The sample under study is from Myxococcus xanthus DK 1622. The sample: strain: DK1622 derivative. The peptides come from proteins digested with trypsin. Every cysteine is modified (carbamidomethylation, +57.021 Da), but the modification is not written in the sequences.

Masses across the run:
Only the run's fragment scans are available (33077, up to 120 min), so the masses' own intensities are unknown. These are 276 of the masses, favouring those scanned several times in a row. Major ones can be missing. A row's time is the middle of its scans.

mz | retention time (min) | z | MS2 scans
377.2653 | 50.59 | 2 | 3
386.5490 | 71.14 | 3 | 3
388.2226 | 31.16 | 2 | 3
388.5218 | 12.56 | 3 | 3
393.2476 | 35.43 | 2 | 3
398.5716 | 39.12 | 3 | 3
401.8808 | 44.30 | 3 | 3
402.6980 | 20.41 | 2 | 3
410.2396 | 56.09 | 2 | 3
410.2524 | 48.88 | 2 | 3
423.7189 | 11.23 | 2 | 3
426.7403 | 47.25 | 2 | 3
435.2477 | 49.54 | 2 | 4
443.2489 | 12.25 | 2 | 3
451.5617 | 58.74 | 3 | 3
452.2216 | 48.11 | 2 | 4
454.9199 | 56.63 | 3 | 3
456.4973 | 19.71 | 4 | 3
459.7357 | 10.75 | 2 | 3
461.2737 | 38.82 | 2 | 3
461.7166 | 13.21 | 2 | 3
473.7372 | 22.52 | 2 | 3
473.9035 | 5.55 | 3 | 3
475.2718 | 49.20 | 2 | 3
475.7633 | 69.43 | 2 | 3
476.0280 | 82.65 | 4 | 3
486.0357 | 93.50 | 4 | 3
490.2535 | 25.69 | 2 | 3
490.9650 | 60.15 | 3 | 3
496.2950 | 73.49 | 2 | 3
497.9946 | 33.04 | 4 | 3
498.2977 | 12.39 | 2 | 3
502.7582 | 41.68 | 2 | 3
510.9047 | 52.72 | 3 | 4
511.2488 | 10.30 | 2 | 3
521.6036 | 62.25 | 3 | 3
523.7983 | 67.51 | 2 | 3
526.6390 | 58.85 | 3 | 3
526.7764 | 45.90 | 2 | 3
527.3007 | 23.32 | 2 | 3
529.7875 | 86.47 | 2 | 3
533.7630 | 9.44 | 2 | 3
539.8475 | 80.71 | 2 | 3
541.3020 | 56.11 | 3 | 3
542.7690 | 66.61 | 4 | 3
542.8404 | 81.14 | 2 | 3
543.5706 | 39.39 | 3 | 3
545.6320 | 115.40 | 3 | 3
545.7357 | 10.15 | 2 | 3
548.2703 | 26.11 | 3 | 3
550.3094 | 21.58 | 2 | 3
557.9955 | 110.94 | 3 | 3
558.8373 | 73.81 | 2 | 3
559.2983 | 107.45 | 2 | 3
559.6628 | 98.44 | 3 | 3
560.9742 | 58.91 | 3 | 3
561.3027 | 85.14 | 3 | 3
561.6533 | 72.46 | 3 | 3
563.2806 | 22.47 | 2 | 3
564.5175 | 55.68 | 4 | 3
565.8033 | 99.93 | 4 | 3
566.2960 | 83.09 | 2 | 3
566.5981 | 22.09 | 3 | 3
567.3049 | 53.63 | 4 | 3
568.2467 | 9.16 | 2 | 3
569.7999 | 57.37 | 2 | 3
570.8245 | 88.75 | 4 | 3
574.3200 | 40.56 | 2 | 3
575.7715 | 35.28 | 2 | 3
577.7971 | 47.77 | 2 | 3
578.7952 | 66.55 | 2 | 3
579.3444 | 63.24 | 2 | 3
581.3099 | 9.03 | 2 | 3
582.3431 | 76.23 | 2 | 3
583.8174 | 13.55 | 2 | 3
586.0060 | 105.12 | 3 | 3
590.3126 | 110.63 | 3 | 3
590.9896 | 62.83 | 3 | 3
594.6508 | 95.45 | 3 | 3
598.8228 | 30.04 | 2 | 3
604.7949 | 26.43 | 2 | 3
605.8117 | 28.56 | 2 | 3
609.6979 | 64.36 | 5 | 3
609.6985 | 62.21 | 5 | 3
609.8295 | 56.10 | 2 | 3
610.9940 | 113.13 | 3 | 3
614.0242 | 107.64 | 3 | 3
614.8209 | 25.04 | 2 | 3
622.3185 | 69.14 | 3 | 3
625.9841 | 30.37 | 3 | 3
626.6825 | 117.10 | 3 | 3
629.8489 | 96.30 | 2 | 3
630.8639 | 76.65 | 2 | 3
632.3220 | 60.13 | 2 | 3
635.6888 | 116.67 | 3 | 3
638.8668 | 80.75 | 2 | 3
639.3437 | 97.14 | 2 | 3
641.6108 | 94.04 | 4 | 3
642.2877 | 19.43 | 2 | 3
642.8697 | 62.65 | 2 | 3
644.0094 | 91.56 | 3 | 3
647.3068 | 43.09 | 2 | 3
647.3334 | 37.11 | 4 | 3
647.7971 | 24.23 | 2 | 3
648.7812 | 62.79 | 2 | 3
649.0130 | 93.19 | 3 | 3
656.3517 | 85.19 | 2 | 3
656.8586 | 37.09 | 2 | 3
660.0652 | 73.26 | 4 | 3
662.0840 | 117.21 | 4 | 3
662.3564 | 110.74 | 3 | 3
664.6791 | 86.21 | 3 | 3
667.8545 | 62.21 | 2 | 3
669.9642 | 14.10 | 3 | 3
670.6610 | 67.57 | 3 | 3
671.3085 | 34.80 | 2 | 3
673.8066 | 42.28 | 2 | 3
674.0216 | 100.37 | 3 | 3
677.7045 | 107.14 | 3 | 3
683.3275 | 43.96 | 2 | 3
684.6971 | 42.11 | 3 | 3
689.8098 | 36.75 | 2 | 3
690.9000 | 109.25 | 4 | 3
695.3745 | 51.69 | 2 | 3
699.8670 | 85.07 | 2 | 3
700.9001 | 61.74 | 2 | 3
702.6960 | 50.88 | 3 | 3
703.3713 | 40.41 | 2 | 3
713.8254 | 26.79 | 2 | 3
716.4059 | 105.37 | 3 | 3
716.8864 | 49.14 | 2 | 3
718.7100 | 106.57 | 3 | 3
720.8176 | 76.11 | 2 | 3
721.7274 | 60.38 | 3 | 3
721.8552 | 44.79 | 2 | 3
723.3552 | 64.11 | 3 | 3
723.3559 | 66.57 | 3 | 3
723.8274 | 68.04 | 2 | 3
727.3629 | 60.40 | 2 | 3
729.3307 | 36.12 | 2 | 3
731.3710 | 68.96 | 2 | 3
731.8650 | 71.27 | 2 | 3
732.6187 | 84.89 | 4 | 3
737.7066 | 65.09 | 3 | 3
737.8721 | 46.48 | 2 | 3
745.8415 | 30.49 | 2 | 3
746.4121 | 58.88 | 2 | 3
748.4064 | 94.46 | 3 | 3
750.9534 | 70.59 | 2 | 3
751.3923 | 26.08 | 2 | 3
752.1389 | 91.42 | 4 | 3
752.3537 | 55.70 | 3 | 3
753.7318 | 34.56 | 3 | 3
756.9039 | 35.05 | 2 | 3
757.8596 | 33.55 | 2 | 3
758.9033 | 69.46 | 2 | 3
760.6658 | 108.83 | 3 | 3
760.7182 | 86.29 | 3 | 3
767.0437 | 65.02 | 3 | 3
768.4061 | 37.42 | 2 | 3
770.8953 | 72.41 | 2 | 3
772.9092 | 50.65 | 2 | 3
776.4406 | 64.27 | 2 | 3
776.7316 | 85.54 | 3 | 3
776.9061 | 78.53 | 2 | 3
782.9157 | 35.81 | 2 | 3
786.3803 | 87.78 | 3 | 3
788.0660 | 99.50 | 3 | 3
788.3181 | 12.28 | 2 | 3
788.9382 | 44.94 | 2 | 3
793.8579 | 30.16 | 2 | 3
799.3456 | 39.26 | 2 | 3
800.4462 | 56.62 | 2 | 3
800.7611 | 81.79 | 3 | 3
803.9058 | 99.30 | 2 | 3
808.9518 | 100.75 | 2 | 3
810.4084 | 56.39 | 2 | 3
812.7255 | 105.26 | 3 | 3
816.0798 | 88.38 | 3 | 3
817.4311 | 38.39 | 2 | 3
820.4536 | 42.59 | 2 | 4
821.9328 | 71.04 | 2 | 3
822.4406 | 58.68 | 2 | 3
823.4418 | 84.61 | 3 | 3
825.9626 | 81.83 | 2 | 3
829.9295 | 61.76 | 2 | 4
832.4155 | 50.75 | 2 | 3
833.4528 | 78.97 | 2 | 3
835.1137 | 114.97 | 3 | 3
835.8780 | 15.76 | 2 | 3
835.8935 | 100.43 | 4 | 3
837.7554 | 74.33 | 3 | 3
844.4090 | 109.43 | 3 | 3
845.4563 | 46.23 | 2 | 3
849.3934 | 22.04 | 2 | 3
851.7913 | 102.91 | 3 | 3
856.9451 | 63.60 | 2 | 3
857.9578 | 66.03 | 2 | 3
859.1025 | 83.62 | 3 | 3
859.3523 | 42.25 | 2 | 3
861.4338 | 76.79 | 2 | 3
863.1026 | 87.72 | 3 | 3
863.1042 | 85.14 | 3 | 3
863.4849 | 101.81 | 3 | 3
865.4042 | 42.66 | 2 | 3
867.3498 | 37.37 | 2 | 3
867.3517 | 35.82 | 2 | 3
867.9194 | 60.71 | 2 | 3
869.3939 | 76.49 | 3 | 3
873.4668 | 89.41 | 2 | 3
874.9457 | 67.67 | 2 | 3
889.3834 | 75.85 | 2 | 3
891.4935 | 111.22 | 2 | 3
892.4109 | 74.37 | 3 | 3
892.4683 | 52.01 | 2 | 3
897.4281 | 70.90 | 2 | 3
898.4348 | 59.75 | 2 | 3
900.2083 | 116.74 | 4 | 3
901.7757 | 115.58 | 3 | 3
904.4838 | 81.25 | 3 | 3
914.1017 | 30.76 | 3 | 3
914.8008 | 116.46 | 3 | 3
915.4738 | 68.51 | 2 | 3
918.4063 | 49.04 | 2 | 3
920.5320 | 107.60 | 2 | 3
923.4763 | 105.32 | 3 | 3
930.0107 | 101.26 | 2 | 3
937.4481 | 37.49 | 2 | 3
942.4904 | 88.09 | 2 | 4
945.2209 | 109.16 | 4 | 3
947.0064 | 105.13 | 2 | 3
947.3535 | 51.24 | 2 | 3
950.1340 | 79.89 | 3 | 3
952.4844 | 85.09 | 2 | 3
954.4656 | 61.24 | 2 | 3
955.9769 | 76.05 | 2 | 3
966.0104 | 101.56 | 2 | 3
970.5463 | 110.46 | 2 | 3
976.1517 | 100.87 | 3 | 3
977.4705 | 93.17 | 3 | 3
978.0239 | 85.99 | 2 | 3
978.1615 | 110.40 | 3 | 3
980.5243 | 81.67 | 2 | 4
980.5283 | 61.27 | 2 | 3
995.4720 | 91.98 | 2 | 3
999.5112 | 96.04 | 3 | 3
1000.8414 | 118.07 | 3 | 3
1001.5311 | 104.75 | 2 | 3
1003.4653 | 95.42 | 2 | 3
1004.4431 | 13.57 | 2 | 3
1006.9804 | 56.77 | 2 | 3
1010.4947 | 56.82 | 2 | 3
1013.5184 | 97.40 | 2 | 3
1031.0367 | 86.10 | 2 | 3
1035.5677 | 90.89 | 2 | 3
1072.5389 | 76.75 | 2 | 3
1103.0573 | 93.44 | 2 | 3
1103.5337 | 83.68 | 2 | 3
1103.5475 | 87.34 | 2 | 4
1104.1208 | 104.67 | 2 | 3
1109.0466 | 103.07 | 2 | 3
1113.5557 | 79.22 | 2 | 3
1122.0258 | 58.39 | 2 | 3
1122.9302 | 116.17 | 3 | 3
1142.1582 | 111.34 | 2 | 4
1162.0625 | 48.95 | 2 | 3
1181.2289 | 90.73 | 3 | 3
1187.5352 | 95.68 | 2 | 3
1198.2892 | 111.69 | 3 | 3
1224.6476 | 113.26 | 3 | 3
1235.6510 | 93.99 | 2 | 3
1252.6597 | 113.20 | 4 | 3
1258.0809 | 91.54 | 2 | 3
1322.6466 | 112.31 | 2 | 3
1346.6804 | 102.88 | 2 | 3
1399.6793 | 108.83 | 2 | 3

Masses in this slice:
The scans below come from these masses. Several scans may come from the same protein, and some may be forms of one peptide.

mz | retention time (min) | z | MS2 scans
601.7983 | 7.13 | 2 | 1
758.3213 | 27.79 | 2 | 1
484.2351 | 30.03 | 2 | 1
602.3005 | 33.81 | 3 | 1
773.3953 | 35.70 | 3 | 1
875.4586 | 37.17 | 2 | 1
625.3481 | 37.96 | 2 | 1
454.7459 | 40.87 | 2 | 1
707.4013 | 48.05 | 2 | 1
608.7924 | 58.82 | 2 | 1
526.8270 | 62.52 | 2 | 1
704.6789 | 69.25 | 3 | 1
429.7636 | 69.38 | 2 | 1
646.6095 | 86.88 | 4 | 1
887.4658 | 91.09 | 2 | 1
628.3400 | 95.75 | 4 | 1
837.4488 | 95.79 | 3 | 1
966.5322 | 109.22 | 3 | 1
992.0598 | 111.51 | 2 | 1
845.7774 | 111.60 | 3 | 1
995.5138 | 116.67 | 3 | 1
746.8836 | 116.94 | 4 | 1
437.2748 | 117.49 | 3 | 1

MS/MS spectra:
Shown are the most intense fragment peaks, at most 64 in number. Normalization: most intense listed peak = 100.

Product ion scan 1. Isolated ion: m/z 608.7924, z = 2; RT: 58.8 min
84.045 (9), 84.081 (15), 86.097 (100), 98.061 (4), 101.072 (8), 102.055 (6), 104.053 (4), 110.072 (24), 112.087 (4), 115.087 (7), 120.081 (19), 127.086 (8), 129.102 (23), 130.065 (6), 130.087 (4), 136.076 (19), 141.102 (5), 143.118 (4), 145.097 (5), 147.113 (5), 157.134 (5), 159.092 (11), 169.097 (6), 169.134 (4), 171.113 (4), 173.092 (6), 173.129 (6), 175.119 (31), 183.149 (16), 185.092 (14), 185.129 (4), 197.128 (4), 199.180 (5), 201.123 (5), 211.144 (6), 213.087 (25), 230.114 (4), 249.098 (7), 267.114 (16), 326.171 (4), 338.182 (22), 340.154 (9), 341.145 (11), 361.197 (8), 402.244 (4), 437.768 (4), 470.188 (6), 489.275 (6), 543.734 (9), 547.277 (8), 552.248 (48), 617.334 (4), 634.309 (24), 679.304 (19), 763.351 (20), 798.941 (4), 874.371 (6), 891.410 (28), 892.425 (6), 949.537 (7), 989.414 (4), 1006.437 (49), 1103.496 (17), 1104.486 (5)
Peptide call: LPDQESWWR
Posterior probability: 99%
Runners-up: none in contention
Ion assignments: E-H2O immonium at 84.045; L/I immonium at 86.097; Q immonium at 101.072; E immonium at 102.055; R-NH3 immonium at 112.087; W immonium at 159.092; y1 at 175.119; a2 at 183.149; internal-PD-CO at 185.092; b2 at 211.144; internal-PD at 213.087; b3 at 326.171; internal-PDQ at 341.145; y2 at 361.197; internal-PDQE at 470.188; y8-NH3 2+ at 543.734; y3 at 547.277; y8 2+ at 552.248; y4 at 634.309; y5 at 763.351; y6 at 891.410; y7-NH3 at 989.414; y7 at 1006.437; y8 at 1103.496

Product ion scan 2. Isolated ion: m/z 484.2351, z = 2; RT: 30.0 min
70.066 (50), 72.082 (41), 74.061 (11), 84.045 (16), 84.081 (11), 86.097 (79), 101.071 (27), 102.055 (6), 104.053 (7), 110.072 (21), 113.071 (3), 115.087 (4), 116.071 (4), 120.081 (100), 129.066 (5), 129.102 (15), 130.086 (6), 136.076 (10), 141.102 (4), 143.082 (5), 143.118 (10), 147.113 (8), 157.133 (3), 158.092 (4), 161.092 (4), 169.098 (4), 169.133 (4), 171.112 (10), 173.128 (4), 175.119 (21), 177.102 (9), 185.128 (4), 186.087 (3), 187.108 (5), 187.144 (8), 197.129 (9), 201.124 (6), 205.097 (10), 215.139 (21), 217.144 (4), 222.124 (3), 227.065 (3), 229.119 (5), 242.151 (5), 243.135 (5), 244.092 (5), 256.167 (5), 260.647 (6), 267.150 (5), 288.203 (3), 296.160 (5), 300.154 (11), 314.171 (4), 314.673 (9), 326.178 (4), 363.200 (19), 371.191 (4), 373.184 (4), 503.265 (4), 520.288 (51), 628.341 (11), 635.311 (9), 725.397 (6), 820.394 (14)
Peptide call: FGQDPTFR
Posterior probability: 99%
Runners-up: none in contention
Ion assignments: P immonium at 70.066; T immonium at 74.061; Q-NH3 immonium at 84.045; Q immonium at 101.071; F immonium at 120.081; y1-NH3 at 158.092; y1 at 175.119; a2 at 177.102; b2 at 205.097; y4 2+ at 260.647; y6-H2O 2+ at 373.184; y4-NH3 at 503.265; y4 at 520.288; y5 at 635.311; y7 at 820.394

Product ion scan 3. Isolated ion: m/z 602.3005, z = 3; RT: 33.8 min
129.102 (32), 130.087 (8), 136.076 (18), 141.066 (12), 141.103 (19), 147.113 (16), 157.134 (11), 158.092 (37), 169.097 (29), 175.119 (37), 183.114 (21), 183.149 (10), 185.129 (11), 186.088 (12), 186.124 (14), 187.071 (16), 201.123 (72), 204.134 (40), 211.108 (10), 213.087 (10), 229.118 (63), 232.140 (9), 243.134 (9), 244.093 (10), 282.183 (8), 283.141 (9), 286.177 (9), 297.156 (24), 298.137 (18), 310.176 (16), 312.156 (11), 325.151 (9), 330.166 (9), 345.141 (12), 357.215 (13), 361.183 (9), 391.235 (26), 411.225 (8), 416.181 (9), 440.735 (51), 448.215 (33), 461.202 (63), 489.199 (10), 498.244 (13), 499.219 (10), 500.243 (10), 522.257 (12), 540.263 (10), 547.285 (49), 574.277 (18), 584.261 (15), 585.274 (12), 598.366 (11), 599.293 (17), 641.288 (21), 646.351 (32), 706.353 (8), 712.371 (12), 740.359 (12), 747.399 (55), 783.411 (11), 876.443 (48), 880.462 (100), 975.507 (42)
Peptide call: NAPAQSDAAVPALTHADR
Posterior probability: 99%
Runners-up: none in contention
Ion assignments: a2 at 158.092; y1 at 175.119; b2 at 186.088; internal-PAL at 282.183; b3 at 283.141; internal-ALT at 286.177; internal-PAQ at 297.156; internal-SDAA at 345.141; y3 at 361.183; y8 2+ at 440.735; y4 at 498.244; internal-PAQSD at 499.219; y5 at 599.293; y6 at 712.371; y7 at 783.411; y8 at 880.462
Apparently also in the isolation window: EVVETVVSEGR/2 at m/z 602.31, with b2 at 229.118; y2 at 232.140; y4 at 448.215; y5 at 547.285; y6 at 646.351; y7 at 747.399; y8 at 876.443; y9 at 975.507

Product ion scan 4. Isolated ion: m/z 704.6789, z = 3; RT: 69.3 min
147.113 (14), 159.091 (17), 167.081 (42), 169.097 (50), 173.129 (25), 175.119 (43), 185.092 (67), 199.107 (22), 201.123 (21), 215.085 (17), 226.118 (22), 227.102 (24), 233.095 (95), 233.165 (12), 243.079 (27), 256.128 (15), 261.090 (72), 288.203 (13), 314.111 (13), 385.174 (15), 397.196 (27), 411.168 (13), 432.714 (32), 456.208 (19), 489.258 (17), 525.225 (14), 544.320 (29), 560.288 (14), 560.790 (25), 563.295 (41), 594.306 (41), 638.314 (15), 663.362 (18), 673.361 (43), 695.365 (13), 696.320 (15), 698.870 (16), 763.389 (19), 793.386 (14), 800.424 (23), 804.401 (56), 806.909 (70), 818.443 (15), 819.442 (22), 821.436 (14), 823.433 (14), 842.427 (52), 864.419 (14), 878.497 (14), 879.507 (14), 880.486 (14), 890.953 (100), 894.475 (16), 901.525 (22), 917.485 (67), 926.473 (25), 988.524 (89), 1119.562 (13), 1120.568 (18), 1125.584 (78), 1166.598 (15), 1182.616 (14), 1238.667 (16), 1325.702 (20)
Peptide call: EMAPASEASIHALMEAQVAR
Posterior probability: 90%
Runners-up: EMAPASEGTIHALMEAQVAR (prob. 10%)
The fragments do not clearly separate these candidates.
Ion assignments (top candidate): internal-AP at 169.097; internal-SI-CO at 173.129; y1 at 175.119; internal-SI at 201.123; a2 at 233.095; b2-H2O at 243.079; internal-PAS at 256.128; b2 at 261.090; internal-PASE at 385.174; b4-H2O at 411.168; internal-PASEA at 456.208; y5 at 544.320; y10 2+ at 563.295; y17 3+ at 594.306; y6 at 673.361; y13 2+ at 698.870; y14 2+ at 763.389; y7 at 804.401; y15 2+ at 806.909; y16 2+ at 842.427; y17 2+ at 890.953; y8 at 917.485; y18 2+ at 926.473; y9 at 988.524; y10 at 1125.584; y11 at 1238.667; y12 at 1325.702

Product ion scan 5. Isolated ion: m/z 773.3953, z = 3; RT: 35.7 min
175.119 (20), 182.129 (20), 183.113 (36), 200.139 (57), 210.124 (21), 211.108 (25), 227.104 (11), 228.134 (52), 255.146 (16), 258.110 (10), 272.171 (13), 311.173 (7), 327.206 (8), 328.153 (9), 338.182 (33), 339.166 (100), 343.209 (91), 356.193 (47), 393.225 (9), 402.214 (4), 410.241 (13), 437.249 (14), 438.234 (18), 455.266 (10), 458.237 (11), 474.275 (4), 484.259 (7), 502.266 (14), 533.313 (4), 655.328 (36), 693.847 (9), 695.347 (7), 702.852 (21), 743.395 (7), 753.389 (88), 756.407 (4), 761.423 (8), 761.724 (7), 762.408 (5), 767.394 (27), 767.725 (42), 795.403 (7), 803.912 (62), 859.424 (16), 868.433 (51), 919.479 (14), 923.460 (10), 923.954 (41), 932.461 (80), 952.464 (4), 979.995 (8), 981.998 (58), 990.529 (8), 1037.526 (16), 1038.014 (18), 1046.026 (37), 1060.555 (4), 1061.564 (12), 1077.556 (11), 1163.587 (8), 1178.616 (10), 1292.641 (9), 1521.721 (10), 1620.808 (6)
Peptide call: QVQVQETPVPAATPEREDAPR
Posterior probability: 99%
Runners-up: none in contention
Ion assignments: y1 at 175.119; a2 at 200.139; b2-H2O at 210.124; b2-NH3 at 211.108; internal-PE at 227.104; b2 at 228.134; y2-NH3 at 255.146; internal-QE at 258.110; y2 at 272.171; b3-H2O at 338.182; b3-NH3 at 339.166; y3 at 343.209; b3 at 356.193; b4-H2O at 437.249; b4-NH3 at 438.234; b4 at 455.266; y4 at 458.237; y12 2+ at 655.328; y14 2+ at 753.389; prec-H2O 3+ at 767.394; prec-NH3 3+ at 767.725; b7-H2O at 795.403; y15 2+ at 803.912; y16-H2O 2+ at 859.424; y16 2+ at 868.433; y17-H2O 2+ at 923.460; y17-NH3 2+ at 923.954; y17 2+ at 932.461; y18 2+ at 981.998; y19 2+ at 1046.026

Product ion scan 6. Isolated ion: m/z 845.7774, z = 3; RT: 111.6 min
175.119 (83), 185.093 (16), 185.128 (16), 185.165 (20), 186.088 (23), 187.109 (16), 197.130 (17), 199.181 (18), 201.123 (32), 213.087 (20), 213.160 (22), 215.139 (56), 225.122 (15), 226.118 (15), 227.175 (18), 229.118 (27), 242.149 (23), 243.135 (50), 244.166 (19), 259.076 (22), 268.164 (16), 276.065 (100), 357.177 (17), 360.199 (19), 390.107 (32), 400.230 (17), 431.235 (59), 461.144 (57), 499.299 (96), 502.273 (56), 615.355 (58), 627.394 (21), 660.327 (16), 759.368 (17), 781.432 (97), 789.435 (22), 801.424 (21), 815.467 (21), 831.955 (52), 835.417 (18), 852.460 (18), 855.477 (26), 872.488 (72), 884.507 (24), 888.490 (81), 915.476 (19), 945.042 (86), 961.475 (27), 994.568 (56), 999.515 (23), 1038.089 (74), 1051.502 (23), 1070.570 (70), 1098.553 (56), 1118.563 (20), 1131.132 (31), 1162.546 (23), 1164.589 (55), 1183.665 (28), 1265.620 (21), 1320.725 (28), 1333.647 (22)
Peptide call: DCNASVLLTLQHLADAWKPQVR
Posterior probability: 99%
Runners-up: none in contention
Ion assignments: y1 at 175.119; internal-LA at 185.128; internal-VL-CO at 185.165; internal-NA at 186.088; internal-SV at 187.109; internal-LT-H2O at 197.130; internal-LL-CO at 199.181; internal-VL at 213.160; internal-LT at 215.139; internal-PQ at 226.118; internal-LL at 227.175; internal-LQ at 242.149; b2 at 276.065; b3 at 390.107; b4 at 461.144; y4 at 499.299; y5 at 627.394; y13 2+ at 781.432; y14 2+ at 831.955; y7 at 884.507; y15 2+ at 888.490; y16 2+ at 945.042; y17 2+ at 994.568; y18 2+ at 1038.089; y9 at 1070.570; y10 at 1183.665; y11 at 1320.725

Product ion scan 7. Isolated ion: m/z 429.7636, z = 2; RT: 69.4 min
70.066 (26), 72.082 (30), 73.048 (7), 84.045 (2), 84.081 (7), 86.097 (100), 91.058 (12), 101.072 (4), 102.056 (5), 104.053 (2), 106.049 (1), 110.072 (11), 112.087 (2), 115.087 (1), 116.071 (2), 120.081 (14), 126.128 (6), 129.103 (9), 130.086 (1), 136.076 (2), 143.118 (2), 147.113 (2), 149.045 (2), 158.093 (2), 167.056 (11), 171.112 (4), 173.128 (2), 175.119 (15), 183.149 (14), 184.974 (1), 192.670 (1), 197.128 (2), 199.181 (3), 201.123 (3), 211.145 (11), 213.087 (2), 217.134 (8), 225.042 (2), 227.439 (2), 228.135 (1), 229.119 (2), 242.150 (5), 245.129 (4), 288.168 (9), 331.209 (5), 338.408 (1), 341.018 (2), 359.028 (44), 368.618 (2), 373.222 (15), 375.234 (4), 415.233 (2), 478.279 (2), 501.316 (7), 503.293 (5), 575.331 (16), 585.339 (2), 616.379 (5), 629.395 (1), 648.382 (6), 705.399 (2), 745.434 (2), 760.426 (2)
Peptide call: LGLPFVGR
Posterior probability: 99%
Runners-up: none in contention
Ion assignments: P immonium at 70.066; V immonium at 72.082; L/I immonium at 86.097; R-NH3 immonium at 112.087; F immonium at 120.081; a2 at 143.118; y1-NH3 at 158.093; b2 at 171.112; y1 at 175.119; internal-LP-CO at 183.149; internal-LP at 211.145; internal-PF-CO at 217.134; internal-PF at 245.129; y5 2+ at 288.168; y3 at 331.209; y7 2+ at 373.222; internal-GLPF at 415.233; y4 at 478.279; y5 at 575.331; y7 at 745.434

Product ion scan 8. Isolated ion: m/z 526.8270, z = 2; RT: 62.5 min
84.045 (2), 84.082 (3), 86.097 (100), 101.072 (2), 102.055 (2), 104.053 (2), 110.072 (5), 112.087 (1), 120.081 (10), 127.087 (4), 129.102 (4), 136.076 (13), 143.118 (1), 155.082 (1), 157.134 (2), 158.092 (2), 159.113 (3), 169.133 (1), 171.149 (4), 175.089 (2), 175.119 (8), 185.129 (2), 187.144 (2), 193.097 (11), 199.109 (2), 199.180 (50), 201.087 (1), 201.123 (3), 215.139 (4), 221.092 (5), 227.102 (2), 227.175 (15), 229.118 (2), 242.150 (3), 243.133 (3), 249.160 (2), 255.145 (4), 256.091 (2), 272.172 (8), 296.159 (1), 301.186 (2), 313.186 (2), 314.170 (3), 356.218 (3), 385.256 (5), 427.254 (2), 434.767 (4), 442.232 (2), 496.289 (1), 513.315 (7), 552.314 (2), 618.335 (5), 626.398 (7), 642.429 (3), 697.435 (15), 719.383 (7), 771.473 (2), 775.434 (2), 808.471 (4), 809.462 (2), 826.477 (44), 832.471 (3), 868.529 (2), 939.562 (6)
Peptide call: IIEALQLPR
Posterior probability: 99%
Runners-up: none in contention
Ion assignments: E-H2O immonium at 84.045; L/I immonium at 86.097; Q immonium at 101.072; E immonium at 102.055; R-NH3 immonium at 112.087; internal-AL-CO at 157.134; y1-NH3 at 158.092; y1 at 175.119; internal-AL at 185.129; a2 at 199.180; internal-EA at 201.087; internal-IE-CO at 215.139; b2 at 227.175; internal-LQ at 242.150; internal-IE at 243.133; y2-NH3 at 255.145; y2 at 272.172; internal-IEA-H2O at 296.159; internal-ALQ at 313.186; internal-IEA at 314.170; b3 at 356.218; y3 at 385.256; b4 at 427.254; internal-EALQ at 442.232; y4-NH3 at 496.289; y4 at 513.315; y5 at 626.398; y6 at 697.435; y7-H2O at 808.471; y7 at 826.477; y8 at 939.562

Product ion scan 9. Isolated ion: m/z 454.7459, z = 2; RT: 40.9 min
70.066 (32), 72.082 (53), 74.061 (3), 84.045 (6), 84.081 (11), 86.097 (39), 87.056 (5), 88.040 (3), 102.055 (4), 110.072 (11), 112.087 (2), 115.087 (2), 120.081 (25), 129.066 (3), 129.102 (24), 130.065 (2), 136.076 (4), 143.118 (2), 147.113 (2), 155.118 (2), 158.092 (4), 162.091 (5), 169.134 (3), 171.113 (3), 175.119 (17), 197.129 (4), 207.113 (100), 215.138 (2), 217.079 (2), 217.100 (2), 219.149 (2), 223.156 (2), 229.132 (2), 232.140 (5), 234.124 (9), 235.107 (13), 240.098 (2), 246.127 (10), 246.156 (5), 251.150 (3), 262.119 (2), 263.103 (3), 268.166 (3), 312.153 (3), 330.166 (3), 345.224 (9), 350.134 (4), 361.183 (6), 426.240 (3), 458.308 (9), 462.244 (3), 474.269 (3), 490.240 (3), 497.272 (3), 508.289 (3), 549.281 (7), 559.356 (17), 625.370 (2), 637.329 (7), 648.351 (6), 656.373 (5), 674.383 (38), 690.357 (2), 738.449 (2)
Peptide call: SFDTLVAR
Posterior probability: 99%
Runners-up: none in contention
Ion assignments: V immonium at 72.082; T immonium at 74.061; L/I immonium at 86.097; D immonium at 88.040; R-NH3 immonium at 112.087; F immonium at 120.081; internal-VA-CO at 143.118; y1-NH3 at 158.092; internal-VA at 171.113; y1 at 175.119; internal-TL-H2O at 197.129; a2 at 207.113; internal-TL at 215.138; b2-H2O at 217.100; y2-NH3 at 229.132; b2 at 235.107; y2 at 246.156; internal-FD at 263.103; internal-DTL-H2O at 312.153; internal-DTL at 330.166; y3 at 345.224; b3 at 350.134; y4 at 458.308; y5 at 559.356; y6-H2O at 656.373; y6 at 674.383

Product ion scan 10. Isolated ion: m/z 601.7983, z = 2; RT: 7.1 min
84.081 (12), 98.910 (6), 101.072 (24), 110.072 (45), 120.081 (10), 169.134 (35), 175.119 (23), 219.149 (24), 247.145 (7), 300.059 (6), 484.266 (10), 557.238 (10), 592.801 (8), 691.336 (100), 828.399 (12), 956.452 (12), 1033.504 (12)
Peptide call: FVQHPSSSSAR
Posterior probability: 90%
Runners-up: none in contention
Ion assignments: Q immonium at 101.072; H immonium at 110.072; F immonium at 120.081; y1 at 175.119; a2 at 219.149; b2 at 247.145; prec-H2O 2+ at 592.801; y7 at 691.336; y8 at 828.399; y9 at 956.452

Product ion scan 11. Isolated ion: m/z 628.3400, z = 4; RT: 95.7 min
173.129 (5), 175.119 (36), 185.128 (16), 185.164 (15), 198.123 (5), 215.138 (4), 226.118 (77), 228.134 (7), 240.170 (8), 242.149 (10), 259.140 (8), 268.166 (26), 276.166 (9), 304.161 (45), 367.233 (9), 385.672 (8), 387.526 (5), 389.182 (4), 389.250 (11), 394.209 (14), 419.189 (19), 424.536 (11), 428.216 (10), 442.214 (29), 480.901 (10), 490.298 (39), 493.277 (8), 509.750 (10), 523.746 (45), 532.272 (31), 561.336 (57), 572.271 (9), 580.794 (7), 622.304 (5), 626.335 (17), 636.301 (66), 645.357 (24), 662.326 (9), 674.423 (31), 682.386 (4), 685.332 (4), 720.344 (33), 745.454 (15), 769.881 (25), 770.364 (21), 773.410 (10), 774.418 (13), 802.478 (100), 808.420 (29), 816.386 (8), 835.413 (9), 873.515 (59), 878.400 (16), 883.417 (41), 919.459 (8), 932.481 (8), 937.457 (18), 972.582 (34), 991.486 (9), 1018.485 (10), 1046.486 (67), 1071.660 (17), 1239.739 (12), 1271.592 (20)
Peptide call: HFHSFGGLYPQPAVVAGALATITR
Posterior probability: 99%
Runners-up: none in contention
Ion assignments: y1 at 175.119; internal-AL at 185.128; internal-PQ-CO at 198.123; internal-TI at 215.138; internal-PQ at 226.118; internal-GGL at 228.134; internal-GAL at 242.149; y2-NH3 at 259.140; internal-PAV at 268.166; y2 at 276.166; internal-PAVV at 367.233; b7 2+ at 385.672; internal-YPQ at 389.182; y3 at 389.250; internal-PQPA at 394.209; b11 3+ at 424.536; b8 2+ at 442.214; y4 at 490.298; internal-PQPAV at 493.277; b9 2+ at 523.746; y5 at 561.336; b10 2+ at 572.271; b11 2+ at 636.301; y6 at 674.423; b13 2+ at 720.344; y7 at 745.454; b14 2+ at 769.881; y8 at 802.478; y9 at 873.515; b8 at 883.417; y10 at 972.582; a9 at 1018.485; b9 at 1046.486; y11 at 1071.660; y13 at 1239.739; b11 at 1271.592

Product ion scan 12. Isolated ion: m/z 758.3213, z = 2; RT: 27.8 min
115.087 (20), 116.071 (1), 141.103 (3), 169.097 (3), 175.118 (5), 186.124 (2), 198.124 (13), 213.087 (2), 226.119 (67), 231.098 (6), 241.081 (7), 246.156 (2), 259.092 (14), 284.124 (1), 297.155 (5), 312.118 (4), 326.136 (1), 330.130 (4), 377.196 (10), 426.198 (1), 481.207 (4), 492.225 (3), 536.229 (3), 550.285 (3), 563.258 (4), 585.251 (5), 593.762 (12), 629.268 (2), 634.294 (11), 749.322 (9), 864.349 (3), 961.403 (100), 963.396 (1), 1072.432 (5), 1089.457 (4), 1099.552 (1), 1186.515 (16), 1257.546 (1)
Peptide call: EEAPQPDDAADMAR
Posterior probability: 99%
Runners-up: none in contention
Ion assignments: internal-AP-CO at 141.103; internal-AP at 169.097; y1 at 175.118; internal-PQ-CO at 198.124; internal-PD at 213.087; internal-PQ at 226.119; a2 at 231.098; b2-H2O at 241.081; y2 at 246.156; b2 at 259.092; internal-APQ at 297.155; b3-H2O at 312.118; b3 at 330.130; y3 at 377.196; internal-EAPQ at 426.198; y9 2+ at 481.207; y4 at 492.225; y10-H2O 2+ at 536.229; y5 at 563.258; y11-NH3 2+ at 585.251; y11 2+ at 593.762; y12 2+ at 629.268; y6 at 634.294; y7 at 749.322; y8 at 864.349; y9 at 961.403; y10-NH3 at 1072.432; y10 at 1089.457; y11 at 1186.515; y12 at 1257.546

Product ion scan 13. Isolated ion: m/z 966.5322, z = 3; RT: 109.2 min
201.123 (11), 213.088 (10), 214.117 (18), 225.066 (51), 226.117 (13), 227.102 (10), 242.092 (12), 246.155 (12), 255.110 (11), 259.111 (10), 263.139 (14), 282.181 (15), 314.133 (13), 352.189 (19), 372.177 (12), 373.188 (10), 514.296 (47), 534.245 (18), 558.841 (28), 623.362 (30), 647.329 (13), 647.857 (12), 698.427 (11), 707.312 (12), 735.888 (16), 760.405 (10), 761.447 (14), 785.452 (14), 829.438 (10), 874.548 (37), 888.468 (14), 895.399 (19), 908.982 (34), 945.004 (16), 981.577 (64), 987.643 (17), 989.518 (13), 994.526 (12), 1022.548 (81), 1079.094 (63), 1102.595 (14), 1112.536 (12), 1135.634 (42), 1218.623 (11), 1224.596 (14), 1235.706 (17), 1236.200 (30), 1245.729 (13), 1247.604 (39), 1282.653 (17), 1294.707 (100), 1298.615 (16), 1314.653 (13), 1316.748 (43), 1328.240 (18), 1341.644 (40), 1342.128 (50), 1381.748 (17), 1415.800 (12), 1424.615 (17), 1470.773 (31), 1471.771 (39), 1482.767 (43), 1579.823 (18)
Peptide call: LVAHLQVLLEEAVTSPDTPVSALPLER
Posterior probability: 90%
Runners-up: none in contention
Ion assignments: internal-ALP at 282.181; internal-PDT at 314.133; internal-LEE at 372.177; y4 at 514.296; b10 2+ at 558.841; b11 2+ at 623.362; y12 2+ at 647.857; y6 at 698.427; y7 at 785.452; b8 at 874.548; y9 at 981.577; b9 at 987.643; b11 at 1245.729; y12 at 1294.707; b12 at 1316.748; y13 at 1381.748; b13 at 1415.800; y14 at 1482.767

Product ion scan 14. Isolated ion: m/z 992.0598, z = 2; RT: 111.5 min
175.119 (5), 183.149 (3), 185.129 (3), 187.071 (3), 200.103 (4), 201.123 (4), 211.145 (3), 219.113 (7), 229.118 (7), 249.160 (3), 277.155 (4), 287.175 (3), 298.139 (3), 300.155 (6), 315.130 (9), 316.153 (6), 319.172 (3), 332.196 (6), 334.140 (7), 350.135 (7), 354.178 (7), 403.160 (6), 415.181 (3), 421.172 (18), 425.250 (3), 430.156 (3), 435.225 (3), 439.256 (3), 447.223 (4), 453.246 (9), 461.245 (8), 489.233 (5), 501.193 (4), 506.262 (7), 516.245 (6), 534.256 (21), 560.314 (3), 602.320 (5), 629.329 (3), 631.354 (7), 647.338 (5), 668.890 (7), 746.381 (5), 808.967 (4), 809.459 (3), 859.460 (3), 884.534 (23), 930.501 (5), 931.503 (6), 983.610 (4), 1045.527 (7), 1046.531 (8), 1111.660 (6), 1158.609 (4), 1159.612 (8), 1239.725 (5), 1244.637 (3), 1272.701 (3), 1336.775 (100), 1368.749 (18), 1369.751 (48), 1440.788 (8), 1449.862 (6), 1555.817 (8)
Peptide call: LSDFALPGAQVPVLITWR
Posterior probability: 99%
Runners-up: none in contention
Ion assignments: y1 at 175.119; b2 at 201.123; b3-H2O at 298.139; b3 at 316.153; internal-FAL at 332.196; internal-DFA at 334.140; internal-SDF at 350.135; internal-PGAQ at 354.178; internal-SDFA at 421.172; internal-DFAL at 447.223; internal-PGAQV at 453.246; a5 at 506.262; b5-H2O at 516.245; b5 at 534.256; b6-H2O at 629.329; b6 at 647.338; y12 2+ at 668.890; y7 at 884.534; y8 at 983.610; y9 at 1111.660; y11 at 1239.725; y12 at 1336.775; y13 at 1449.862
Apparently also in the isolation window: LDAQDAPLLDALDAVAASGR/2 at m/z 991.51, with b2 at 229.118; b3 at 300.155; y3 at 319.172; y5 at 461.245; y6 at 560.314; y7 at 631.354; y8 at 746.381; y9 at 859.460; y10 at 930.501; y11 at 1045.527; y12 at 1158.609; y14 at 1368.749

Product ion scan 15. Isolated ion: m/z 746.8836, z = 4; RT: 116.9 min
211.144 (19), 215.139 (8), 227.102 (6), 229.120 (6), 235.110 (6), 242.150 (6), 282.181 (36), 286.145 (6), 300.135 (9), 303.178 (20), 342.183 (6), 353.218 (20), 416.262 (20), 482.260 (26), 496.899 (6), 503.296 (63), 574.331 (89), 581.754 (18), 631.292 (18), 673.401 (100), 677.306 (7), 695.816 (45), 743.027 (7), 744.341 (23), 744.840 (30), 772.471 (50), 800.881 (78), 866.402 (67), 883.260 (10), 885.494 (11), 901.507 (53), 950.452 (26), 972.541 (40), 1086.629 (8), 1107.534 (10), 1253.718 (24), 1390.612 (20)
Peptide call: MPAPHAFHSADVEPLMPALAEVVASLQR
Posterior probability: 99%
Runners-up: none in contention
Ion assignments: internal-PL at 211.144; internal-EP at 227.102; internal-VE at 229.120; internal-LQ at 242.150; internal-PAL at 282.181; b3 at 300.135; y2 at 303.178; internal-PLM at 342.183; internal-PALA at 353.218; y3 at 416.262; internal-PALAE at 482.260; y4 at 503.296; y5 at 574.331; b11 2+ at 581.754; b12 2+ at 631.292; y6 at 673.401; b13 2+ at 695.816; b14 2+ at 744.341; b14 2+ M+1 at 744.840; y7 at 772.471; b15 2+ at 800.881; b16 2+ at 866.402; y8 at 901.507; b18 2+ at 950.452; y9 at 972.541; y12 at 1253.718; b13 at 1390.612

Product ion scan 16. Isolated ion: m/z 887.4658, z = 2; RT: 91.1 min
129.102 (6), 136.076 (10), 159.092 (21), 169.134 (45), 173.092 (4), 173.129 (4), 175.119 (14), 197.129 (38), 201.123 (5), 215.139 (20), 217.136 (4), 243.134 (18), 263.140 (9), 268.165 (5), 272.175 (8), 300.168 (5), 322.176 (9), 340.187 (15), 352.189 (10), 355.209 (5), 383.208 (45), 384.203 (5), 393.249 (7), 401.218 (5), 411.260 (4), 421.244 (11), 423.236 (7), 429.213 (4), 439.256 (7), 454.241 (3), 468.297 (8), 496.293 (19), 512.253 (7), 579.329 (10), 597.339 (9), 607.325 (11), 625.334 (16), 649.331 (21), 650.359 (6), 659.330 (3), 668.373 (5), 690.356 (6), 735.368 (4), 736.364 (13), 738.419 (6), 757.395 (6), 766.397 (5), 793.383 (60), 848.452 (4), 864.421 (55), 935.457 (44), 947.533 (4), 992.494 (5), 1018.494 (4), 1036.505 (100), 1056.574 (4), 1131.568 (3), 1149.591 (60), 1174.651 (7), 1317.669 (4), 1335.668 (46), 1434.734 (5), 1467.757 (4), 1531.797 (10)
Peptide call: ELPVWLTAAGSPETFR
Posterior probability: 99%
Runners-up: none in contention
Ion assignments: W immonium at 159.092; internal-PV-CO at 169.134; internal-TA at 173.092; y1 at 175.119; internal-PV at 197.129; a2 at 215.139; b2 at 243.134; internal-WL-CO at 272.175; internal-WL at 300.168; b3-H2O at 322.176; b3 at 340.187; internal-PVW at 383.208; internal-WLT at 401.218; a4 at 411.260; b4-H2O at 421.244; y3 at 423.236; b4 at 439.256; internal-LPVW at 496.293; a5 at 597.339; b5-H2O at 607.325; b5 at 625.334; y5 at 649.331; y12-H2O 2+ at 659.330; internal-PVWLTA at 668.373; y6 at 736.364; b6 at 738.419; y14-H2O 2+ at 757.395; y14 2+ at 766.397; y7 at 793.383; y8 at 864.421; y9 at 935.457; y10-H2O at 1018.494; y10 at 1036.505; y11 at 1149.591; y12-H2O at 1317.669; y12 at 1335.668; y13 at 1434.734; y14 at 1531.797

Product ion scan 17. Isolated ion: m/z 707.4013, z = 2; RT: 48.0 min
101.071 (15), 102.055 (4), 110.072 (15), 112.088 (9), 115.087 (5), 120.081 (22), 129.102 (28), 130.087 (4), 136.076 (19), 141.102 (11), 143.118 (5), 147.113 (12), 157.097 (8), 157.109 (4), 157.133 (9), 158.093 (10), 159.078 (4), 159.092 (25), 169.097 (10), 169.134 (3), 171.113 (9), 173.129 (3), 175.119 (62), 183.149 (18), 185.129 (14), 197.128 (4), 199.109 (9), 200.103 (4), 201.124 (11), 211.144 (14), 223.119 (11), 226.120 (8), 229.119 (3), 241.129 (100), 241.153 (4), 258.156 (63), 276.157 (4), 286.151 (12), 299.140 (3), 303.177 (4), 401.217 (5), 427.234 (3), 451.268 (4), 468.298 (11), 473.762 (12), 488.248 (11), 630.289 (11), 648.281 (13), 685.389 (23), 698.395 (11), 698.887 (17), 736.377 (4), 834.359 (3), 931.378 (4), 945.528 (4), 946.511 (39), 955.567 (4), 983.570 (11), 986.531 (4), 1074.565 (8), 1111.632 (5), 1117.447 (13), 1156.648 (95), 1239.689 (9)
Peptide call: TRPLPLSFAQQR
Posterior probability: 99%
Runners-up: none in contention
Ion assignments: Q immonium at 101.071; R-NH3 immonium at 112.088; F immonium at 120.081; y1-H2O at 157.109; y1-NH3 at 158.093; internal-LS-CO at 173.129; y1 at 175.119; internal-PL-CO at 183.149; internal-AQ at 200.103; internal-LS at 201.124; internal-PL at 211.144; b2-NH3 at 241.129; b2 at 258.156; y2-NH3 at 286.151; y2 at 303.177; b4-NH3 at 451.268; b4 at 468.298; y8 2+ at 473.762; prec-H2O 2+ at 698.395; prec-NH3 2+ at 698.887; y6 at 736.377; y8 at 946.511; b9 at 983.570; b10 at 1111.632; y10 at 1156.648; b11 at 1239.689

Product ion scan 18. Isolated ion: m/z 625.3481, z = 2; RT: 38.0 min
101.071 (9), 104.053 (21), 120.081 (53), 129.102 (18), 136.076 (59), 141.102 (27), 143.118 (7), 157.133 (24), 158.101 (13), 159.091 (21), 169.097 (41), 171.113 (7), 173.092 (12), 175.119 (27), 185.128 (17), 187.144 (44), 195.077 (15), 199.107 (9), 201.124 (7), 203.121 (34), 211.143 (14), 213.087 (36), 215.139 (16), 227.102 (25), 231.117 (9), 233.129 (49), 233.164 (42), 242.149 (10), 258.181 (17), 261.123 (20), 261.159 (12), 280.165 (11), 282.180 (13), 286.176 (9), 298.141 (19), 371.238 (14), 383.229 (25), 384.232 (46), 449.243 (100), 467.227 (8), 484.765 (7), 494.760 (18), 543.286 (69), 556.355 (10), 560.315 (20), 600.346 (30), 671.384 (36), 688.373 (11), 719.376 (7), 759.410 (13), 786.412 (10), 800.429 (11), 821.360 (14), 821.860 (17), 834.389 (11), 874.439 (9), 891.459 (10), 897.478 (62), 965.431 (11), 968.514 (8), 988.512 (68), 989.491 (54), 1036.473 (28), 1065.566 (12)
Peptide call: ALPAPEAPTVQR
Posterior probability: 99%
Runners-up: none in contention
Ion assignments: Q immonium at 101.071; a2 at 157.133; y1 at 175.119; b2 at 185.128; b3 at 282.180; internal-APE at 298.141; y8 2+ at 449.243; y9 2+ at 484.765; y5 at 600.346; y6 at 671.384; y7 at 800.429; y8 at 897.478; y9 at 968.514; y10 at 1065.566
Apparently also in the isolation window: TIAMDSTEGLGR/2 at m/z 625.80, with b2 at 215.139; b3 at 286.176; y8 at 834.389; y9 at 965.431; y10 at 1036.473

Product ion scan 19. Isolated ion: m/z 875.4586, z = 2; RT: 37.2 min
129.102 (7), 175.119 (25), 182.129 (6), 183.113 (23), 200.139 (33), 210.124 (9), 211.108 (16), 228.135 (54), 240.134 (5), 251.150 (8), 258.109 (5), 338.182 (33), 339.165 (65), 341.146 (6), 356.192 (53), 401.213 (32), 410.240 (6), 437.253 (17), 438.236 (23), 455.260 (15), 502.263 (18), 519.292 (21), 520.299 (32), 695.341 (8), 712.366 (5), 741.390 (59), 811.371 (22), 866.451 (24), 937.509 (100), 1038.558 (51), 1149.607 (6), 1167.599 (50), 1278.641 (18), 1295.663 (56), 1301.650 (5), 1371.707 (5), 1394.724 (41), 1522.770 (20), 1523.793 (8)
Compared with scan 5, this peptide measures about 568.26 Da lighter. Shared peaks include scan 5's b2, b3, b4 and y1.
Peptide call: QVQVQETPVPAATPER
Posterior probability: 99%
Runners-up: none in contention
Ion assignments: y1 at 175.119; a2 at 200.139; b2-H2O at 210.124; b2-NH3 at 211.108; b2 at 228.135; internal-PAA at 240.134; internal-QE at 258.109; b3-H2O at 338.182; b3-NH3 at 339.165; b3 at 356.192; y3 at 401.213; b4-H2O at 437.253; b4-NH3 at 438.236; b4 at 455.260; y4 at 502.263; b6-NH3 at 695.341; b6 at 712.366; y7 at 741.390; prec-H2O 2+ at 866.451; y9 at 937.509; y10 at 1038.558; y11 at 1167.599; y12-NH3 at 1278.641; y12 at 1295.663; y13 at 1394.724; y14 at 1522.770

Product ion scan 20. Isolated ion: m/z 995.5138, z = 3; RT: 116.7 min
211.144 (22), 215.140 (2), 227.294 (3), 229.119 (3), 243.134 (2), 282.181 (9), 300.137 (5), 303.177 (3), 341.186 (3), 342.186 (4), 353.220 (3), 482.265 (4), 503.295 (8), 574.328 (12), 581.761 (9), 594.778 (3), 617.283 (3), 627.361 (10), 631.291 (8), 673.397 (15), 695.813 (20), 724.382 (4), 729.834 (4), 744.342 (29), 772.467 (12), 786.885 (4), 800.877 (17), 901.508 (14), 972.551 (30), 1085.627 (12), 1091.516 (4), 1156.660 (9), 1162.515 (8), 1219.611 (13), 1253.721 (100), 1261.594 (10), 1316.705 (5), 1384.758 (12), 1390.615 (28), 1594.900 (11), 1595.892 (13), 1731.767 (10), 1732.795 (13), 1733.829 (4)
The same neutral mass as scan 15, at another charge and at about the same time. Shared peaks include scan 15's y2, y4, y5, y6, y7, y8, y9 and y12.
Peptide call: MPAPHAFHSADVEPLMPALAEVVASLQR
Posterior probability: 99%
Runners-up: none in contention
Ion assignments: internal-PL at 211.144; internal-VE at 229.119; internal-PAL at 282.181; b3 at 300.137; y2 at 303.177; internal-PLM at 342.186; internal-PALA at 353.220; y4 at 503.295; y5 at 574.328; b11 2+ at 581.761; y12 2+ at 627.361; b12 2+ at 631.291; y6 at 673.397; b13 2+ at 695.813; b14 2+ at 744.342; y7 at 772.467; b15 2+ at 800.877; y8 at 901.508; y9 at 972.551; y10 at 1085.627; y11 at 1156.660; b11 at 1162.515; y12 at 1253.721; y13 at 1384.758; b13 at 1390.615; y15 at 1594.900; y15 M+1 at 1595.892

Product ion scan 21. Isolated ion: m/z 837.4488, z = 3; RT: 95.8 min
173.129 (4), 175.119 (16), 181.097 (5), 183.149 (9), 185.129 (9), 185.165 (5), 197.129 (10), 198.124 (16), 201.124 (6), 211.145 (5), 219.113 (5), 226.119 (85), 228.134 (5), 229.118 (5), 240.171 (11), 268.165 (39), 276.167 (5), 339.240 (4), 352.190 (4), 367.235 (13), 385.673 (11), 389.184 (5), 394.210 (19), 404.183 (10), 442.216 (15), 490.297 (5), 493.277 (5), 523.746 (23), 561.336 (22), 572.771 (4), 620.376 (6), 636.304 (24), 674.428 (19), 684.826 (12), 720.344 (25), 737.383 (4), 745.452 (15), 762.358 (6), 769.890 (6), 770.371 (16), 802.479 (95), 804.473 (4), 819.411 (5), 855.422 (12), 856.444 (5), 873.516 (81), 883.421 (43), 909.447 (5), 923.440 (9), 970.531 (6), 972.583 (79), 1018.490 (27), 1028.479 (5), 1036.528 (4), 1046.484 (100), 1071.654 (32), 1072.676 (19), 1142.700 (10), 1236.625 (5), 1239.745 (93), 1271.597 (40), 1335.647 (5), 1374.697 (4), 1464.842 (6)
The same neutral mass as scan 11, in a different charge state and at about the same time. Recurring here: that scan's y5, y6, y7, y8, y9, y10, y11 and y13.
Peptide call: HFHSFGGLYPQPAVVAGALATITR
Posterior probability: 99%
Runners-up: none in contention
Ion assignments: y1 at 175.119; internal-AL at 185.129; internal-PQ-CO at 198.124; internal-PQ at 226.119; internal-GGL at 228.134; internal-PAV at 268.165; y2 at 276.167; internal-PAVV at 367.235; b7 2+ at 385.673; internal-YPQ at 389.184; internal-PQPA at 394.210; b3-H2O at 404.183; b8 2+ at 442.216; y4 at 490.297; internal-PQPAV at 493.277; b9 2+ at 523.746; y5 at 561.336; y13 2+ at 620.376; b11 2+ at 636.304; y6 at 674.428; b12 2+ at 684.826; b13 2+ at 720.344; y7 at 745.452; b14 2+ at 769.890; y8 at 802.479; b15 2+ at 819.411; a8 at 855.422; y9 at 873.516; b8 at 883.421; y10 at 972.583; a9 at 1018.490; b9-H2O at 1028.479; b9 at 1046.484; y11 at 1071.654; y12 at 1142.700; y13 at 1239.745; b11 at 1271.597; y15 at 1464.842

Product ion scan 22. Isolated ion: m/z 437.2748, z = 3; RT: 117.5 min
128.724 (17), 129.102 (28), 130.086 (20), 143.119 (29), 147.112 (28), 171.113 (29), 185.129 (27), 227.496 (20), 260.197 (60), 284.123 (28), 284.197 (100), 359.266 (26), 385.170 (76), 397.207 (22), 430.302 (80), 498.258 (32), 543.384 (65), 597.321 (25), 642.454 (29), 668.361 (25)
Peptide call: TPDAIVAVLAVLK
Posterior probability: 99%
Runners-up: none in contention
Ion assignments: y1-H2O at 129.102; y1-NH3 at 130.086; y1 at 147.112; a2 at 171.113; internal-AI at 185.129; y2 at 260.197; internal-PDA at 284.123; internal-AIV at 284.197; y3 at 359.266; b4 at 385.170; internal-PDAI at 397.207; y4 at 430.302; b5 at 498.258; y5 at 543.384; b6 at 597.321; y6 at 642.454; b7 at 668.361

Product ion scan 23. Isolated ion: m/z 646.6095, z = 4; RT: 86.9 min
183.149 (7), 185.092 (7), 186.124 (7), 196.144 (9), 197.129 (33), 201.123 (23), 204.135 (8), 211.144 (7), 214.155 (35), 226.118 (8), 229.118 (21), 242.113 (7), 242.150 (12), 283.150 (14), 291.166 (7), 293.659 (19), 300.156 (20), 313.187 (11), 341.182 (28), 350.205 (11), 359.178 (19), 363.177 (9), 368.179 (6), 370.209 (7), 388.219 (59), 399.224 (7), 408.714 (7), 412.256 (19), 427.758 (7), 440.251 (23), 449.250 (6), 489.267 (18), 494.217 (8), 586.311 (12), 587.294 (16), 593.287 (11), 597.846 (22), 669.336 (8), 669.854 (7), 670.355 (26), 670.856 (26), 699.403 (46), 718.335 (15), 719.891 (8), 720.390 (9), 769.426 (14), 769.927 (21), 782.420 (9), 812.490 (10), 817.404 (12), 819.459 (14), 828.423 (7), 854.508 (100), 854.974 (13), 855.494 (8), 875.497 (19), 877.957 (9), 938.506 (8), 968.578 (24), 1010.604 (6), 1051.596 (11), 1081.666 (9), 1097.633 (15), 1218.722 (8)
Peptide call: QLPQHMVPSTFVHLGVLPLTPSGK
Posterior probability: 99%
Runners-up: none in contention
Ion assignments: y2-H2O at 186.124; y2 at 204.135; a2 at 214.155; internal-PSG at 242.113; b2 at 242.150; y3 at 291.166; b5-H2O 2+ at 293.659; y7 2+ at 350.205; b6-H2O 2+ at 359.178; internal-PQH at 363.177; y4-H2O at 370.209; y4 at 388.219; internal-LTPS at 399.224; b7-H2O 2+ at 408.714; b4-H2O at 449.250; y5 at 489.267; internal-PQHM at 494.217; b5-H2O at 586.311; b5-NH3 at 587.294; internal-PQHMV at 593.287; internal-PSTFVH at 669.336; y7 at 699.403; b6-NH3 at 718.335; y8 at 812.490; b7-NH3 at 817.404; b15-NH3 2+ at 828.423; y17 2+ at 875.497; b16-NH3 2+ at 877.957; y10 at 968.578; y11 at 1081.666; y12 at 1218.722
Apparently also in the isolation window: VPSGVPGLDALLR/2 at m/z 647.38, with b2 at 197.129; b4 at 341.182; b5 at 440.251; y8 at 854.508; y10 at 1010.604; y11 at 1097.633

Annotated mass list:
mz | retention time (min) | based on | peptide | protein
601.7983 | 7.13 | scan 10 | FVQHPSSSSAR | Non-ribosomal peptide synthetase/polyketide synthase (Q1D5W2)
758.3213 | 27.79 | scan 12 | EEAPQPDDAADMAR | Non-ribosomal peptide synthetase/polyketide synthase (Q1D5W2)
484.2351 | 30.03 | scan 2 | FGQDPTFR | Non-ribosomal peptide synthetase/polyketide synthase (Q1D5W2)
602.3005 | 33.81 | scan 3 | NAPAQSDAAVPALTHADR | Non-ribosomal peptide synthetase/polyketide synthase (Q1D5W2)
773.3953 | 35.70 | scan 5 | QVQVQETPVPAATPEREDAPR | Non-ribosomal peptide synthetase/polyketide synthase (Q1D5W2)
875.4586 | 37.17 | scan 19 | QVQVQETPVPAATPER | Non-ribosomal peptide synthetase/polyketide synthase (Q1D5W2)
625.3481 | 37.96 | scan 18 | ALPAPEAPTVQR | Non-ribosomal peptide synthetase/polyketide synthase (Q1D5W2)
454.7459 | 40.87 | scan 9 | SFDTLVAR | Non-ribosomal peptide synthetase/polyketide synthase (Q1D5W2)
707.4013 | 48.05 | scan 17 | TRPLPLSFAQQR | Non-ribosomal peptide synthetase/polyketide synthase (Q1D5W2)
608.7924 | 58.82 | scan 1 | LPDQESWWR | Non-ribosomal peptide synthetase/polyketide synthase (Q1D5W2)
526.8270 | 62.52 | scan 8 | IIEALQLPR | Non-ribosomal peptide synthetase/polyketide synthase (Q1D5W2)
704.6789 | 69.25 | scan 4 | EMAPASEASIHALMEAQVAR | Non-ribosomal peptide synthetase/polyketide synthase (Q1D5W2)
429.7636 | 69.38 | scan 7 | LGLPFVGR | Non-ribosomal peptide synthetase/polyketide synthase (Q1D5W2)
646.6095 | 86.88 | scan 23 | QLPQHMVPSTFVHLGVLPLTPSGK | Non-ribosomal peptide synthetase/polyketide synthase (Q1D5W2)
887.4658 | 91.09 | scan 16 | ELPVWLTAAGSPETFR | Non-ribosomal peptide synthetase/polyketide synthase (Q1D5W2)
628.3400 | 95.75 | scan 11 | HFHSFGGLYPQPAVVAGALATITR | Non-ribosomal peptide synthetase/polyketide synthase (Q1D5W2)
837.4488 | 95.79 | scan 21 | HFHSFGGLYPQPAVVAGALATITR | Non-ribosomal peptide synthetase/polyketide synthase (Q1D5W2)
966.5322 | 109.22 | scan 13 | LVAHLQVLLEEAVTSPDTPVSALPLER | Non-ribosomal peptide synthetase/polyketide synthase (Q1D5W2)
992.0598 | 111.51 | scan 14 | LSDFALPGAQVPVLITWR | Non-ribosomal peptide synthetase/polyketide synthase (Q1D5W2)
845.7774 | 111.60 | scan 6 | DCNASVLLTLQHLADAWKPQVR | Non-ribosomal peptide synthetase/polyketide synthase (Q1D5W2)
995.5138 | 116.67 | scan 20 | MPAPHAFHSADVEPLMPALAEVVASLQR | Non-ribosomal peptide synthetase/polyketide synthase (Q1D5W2)
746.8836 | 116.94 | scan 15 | MPAPHAFHSADVEPLMPALAEVVASLQR | Non-ribosomal peptide synthetase/polyketide synthase (Q1D5W2)
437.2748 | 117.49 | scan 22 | TPDAIVAVLAVLK | Non-ribosomal peptide synthetase/polyketide synthase (Q1D5W2)

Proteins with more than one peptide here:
- Scans 1, 2, 3, 4, 5, 6, 7, 8, 9, 10, 11, 12, 13, 14, 15, 16, 17, 18, 19, 20, 21, 22 and 23: 21 peptides of Non-ribosomal peptide synthetase/polyketide synthase (MXAN_3779, Q1D5W2). These scans cover residues 7140-7167, 7336-7356, 7371-7378, 7637-7645, 8000-8017, 8185-8208, 8307-8322, 8633-8643, 8702-8713, 9033-9041, 9155-9174, 9628-9651, 9656-9667, 9748-9765, 9812-9819, 10069-10076, 10181-10221, 10283-10295 and 10318-10339 of its 14274 residues.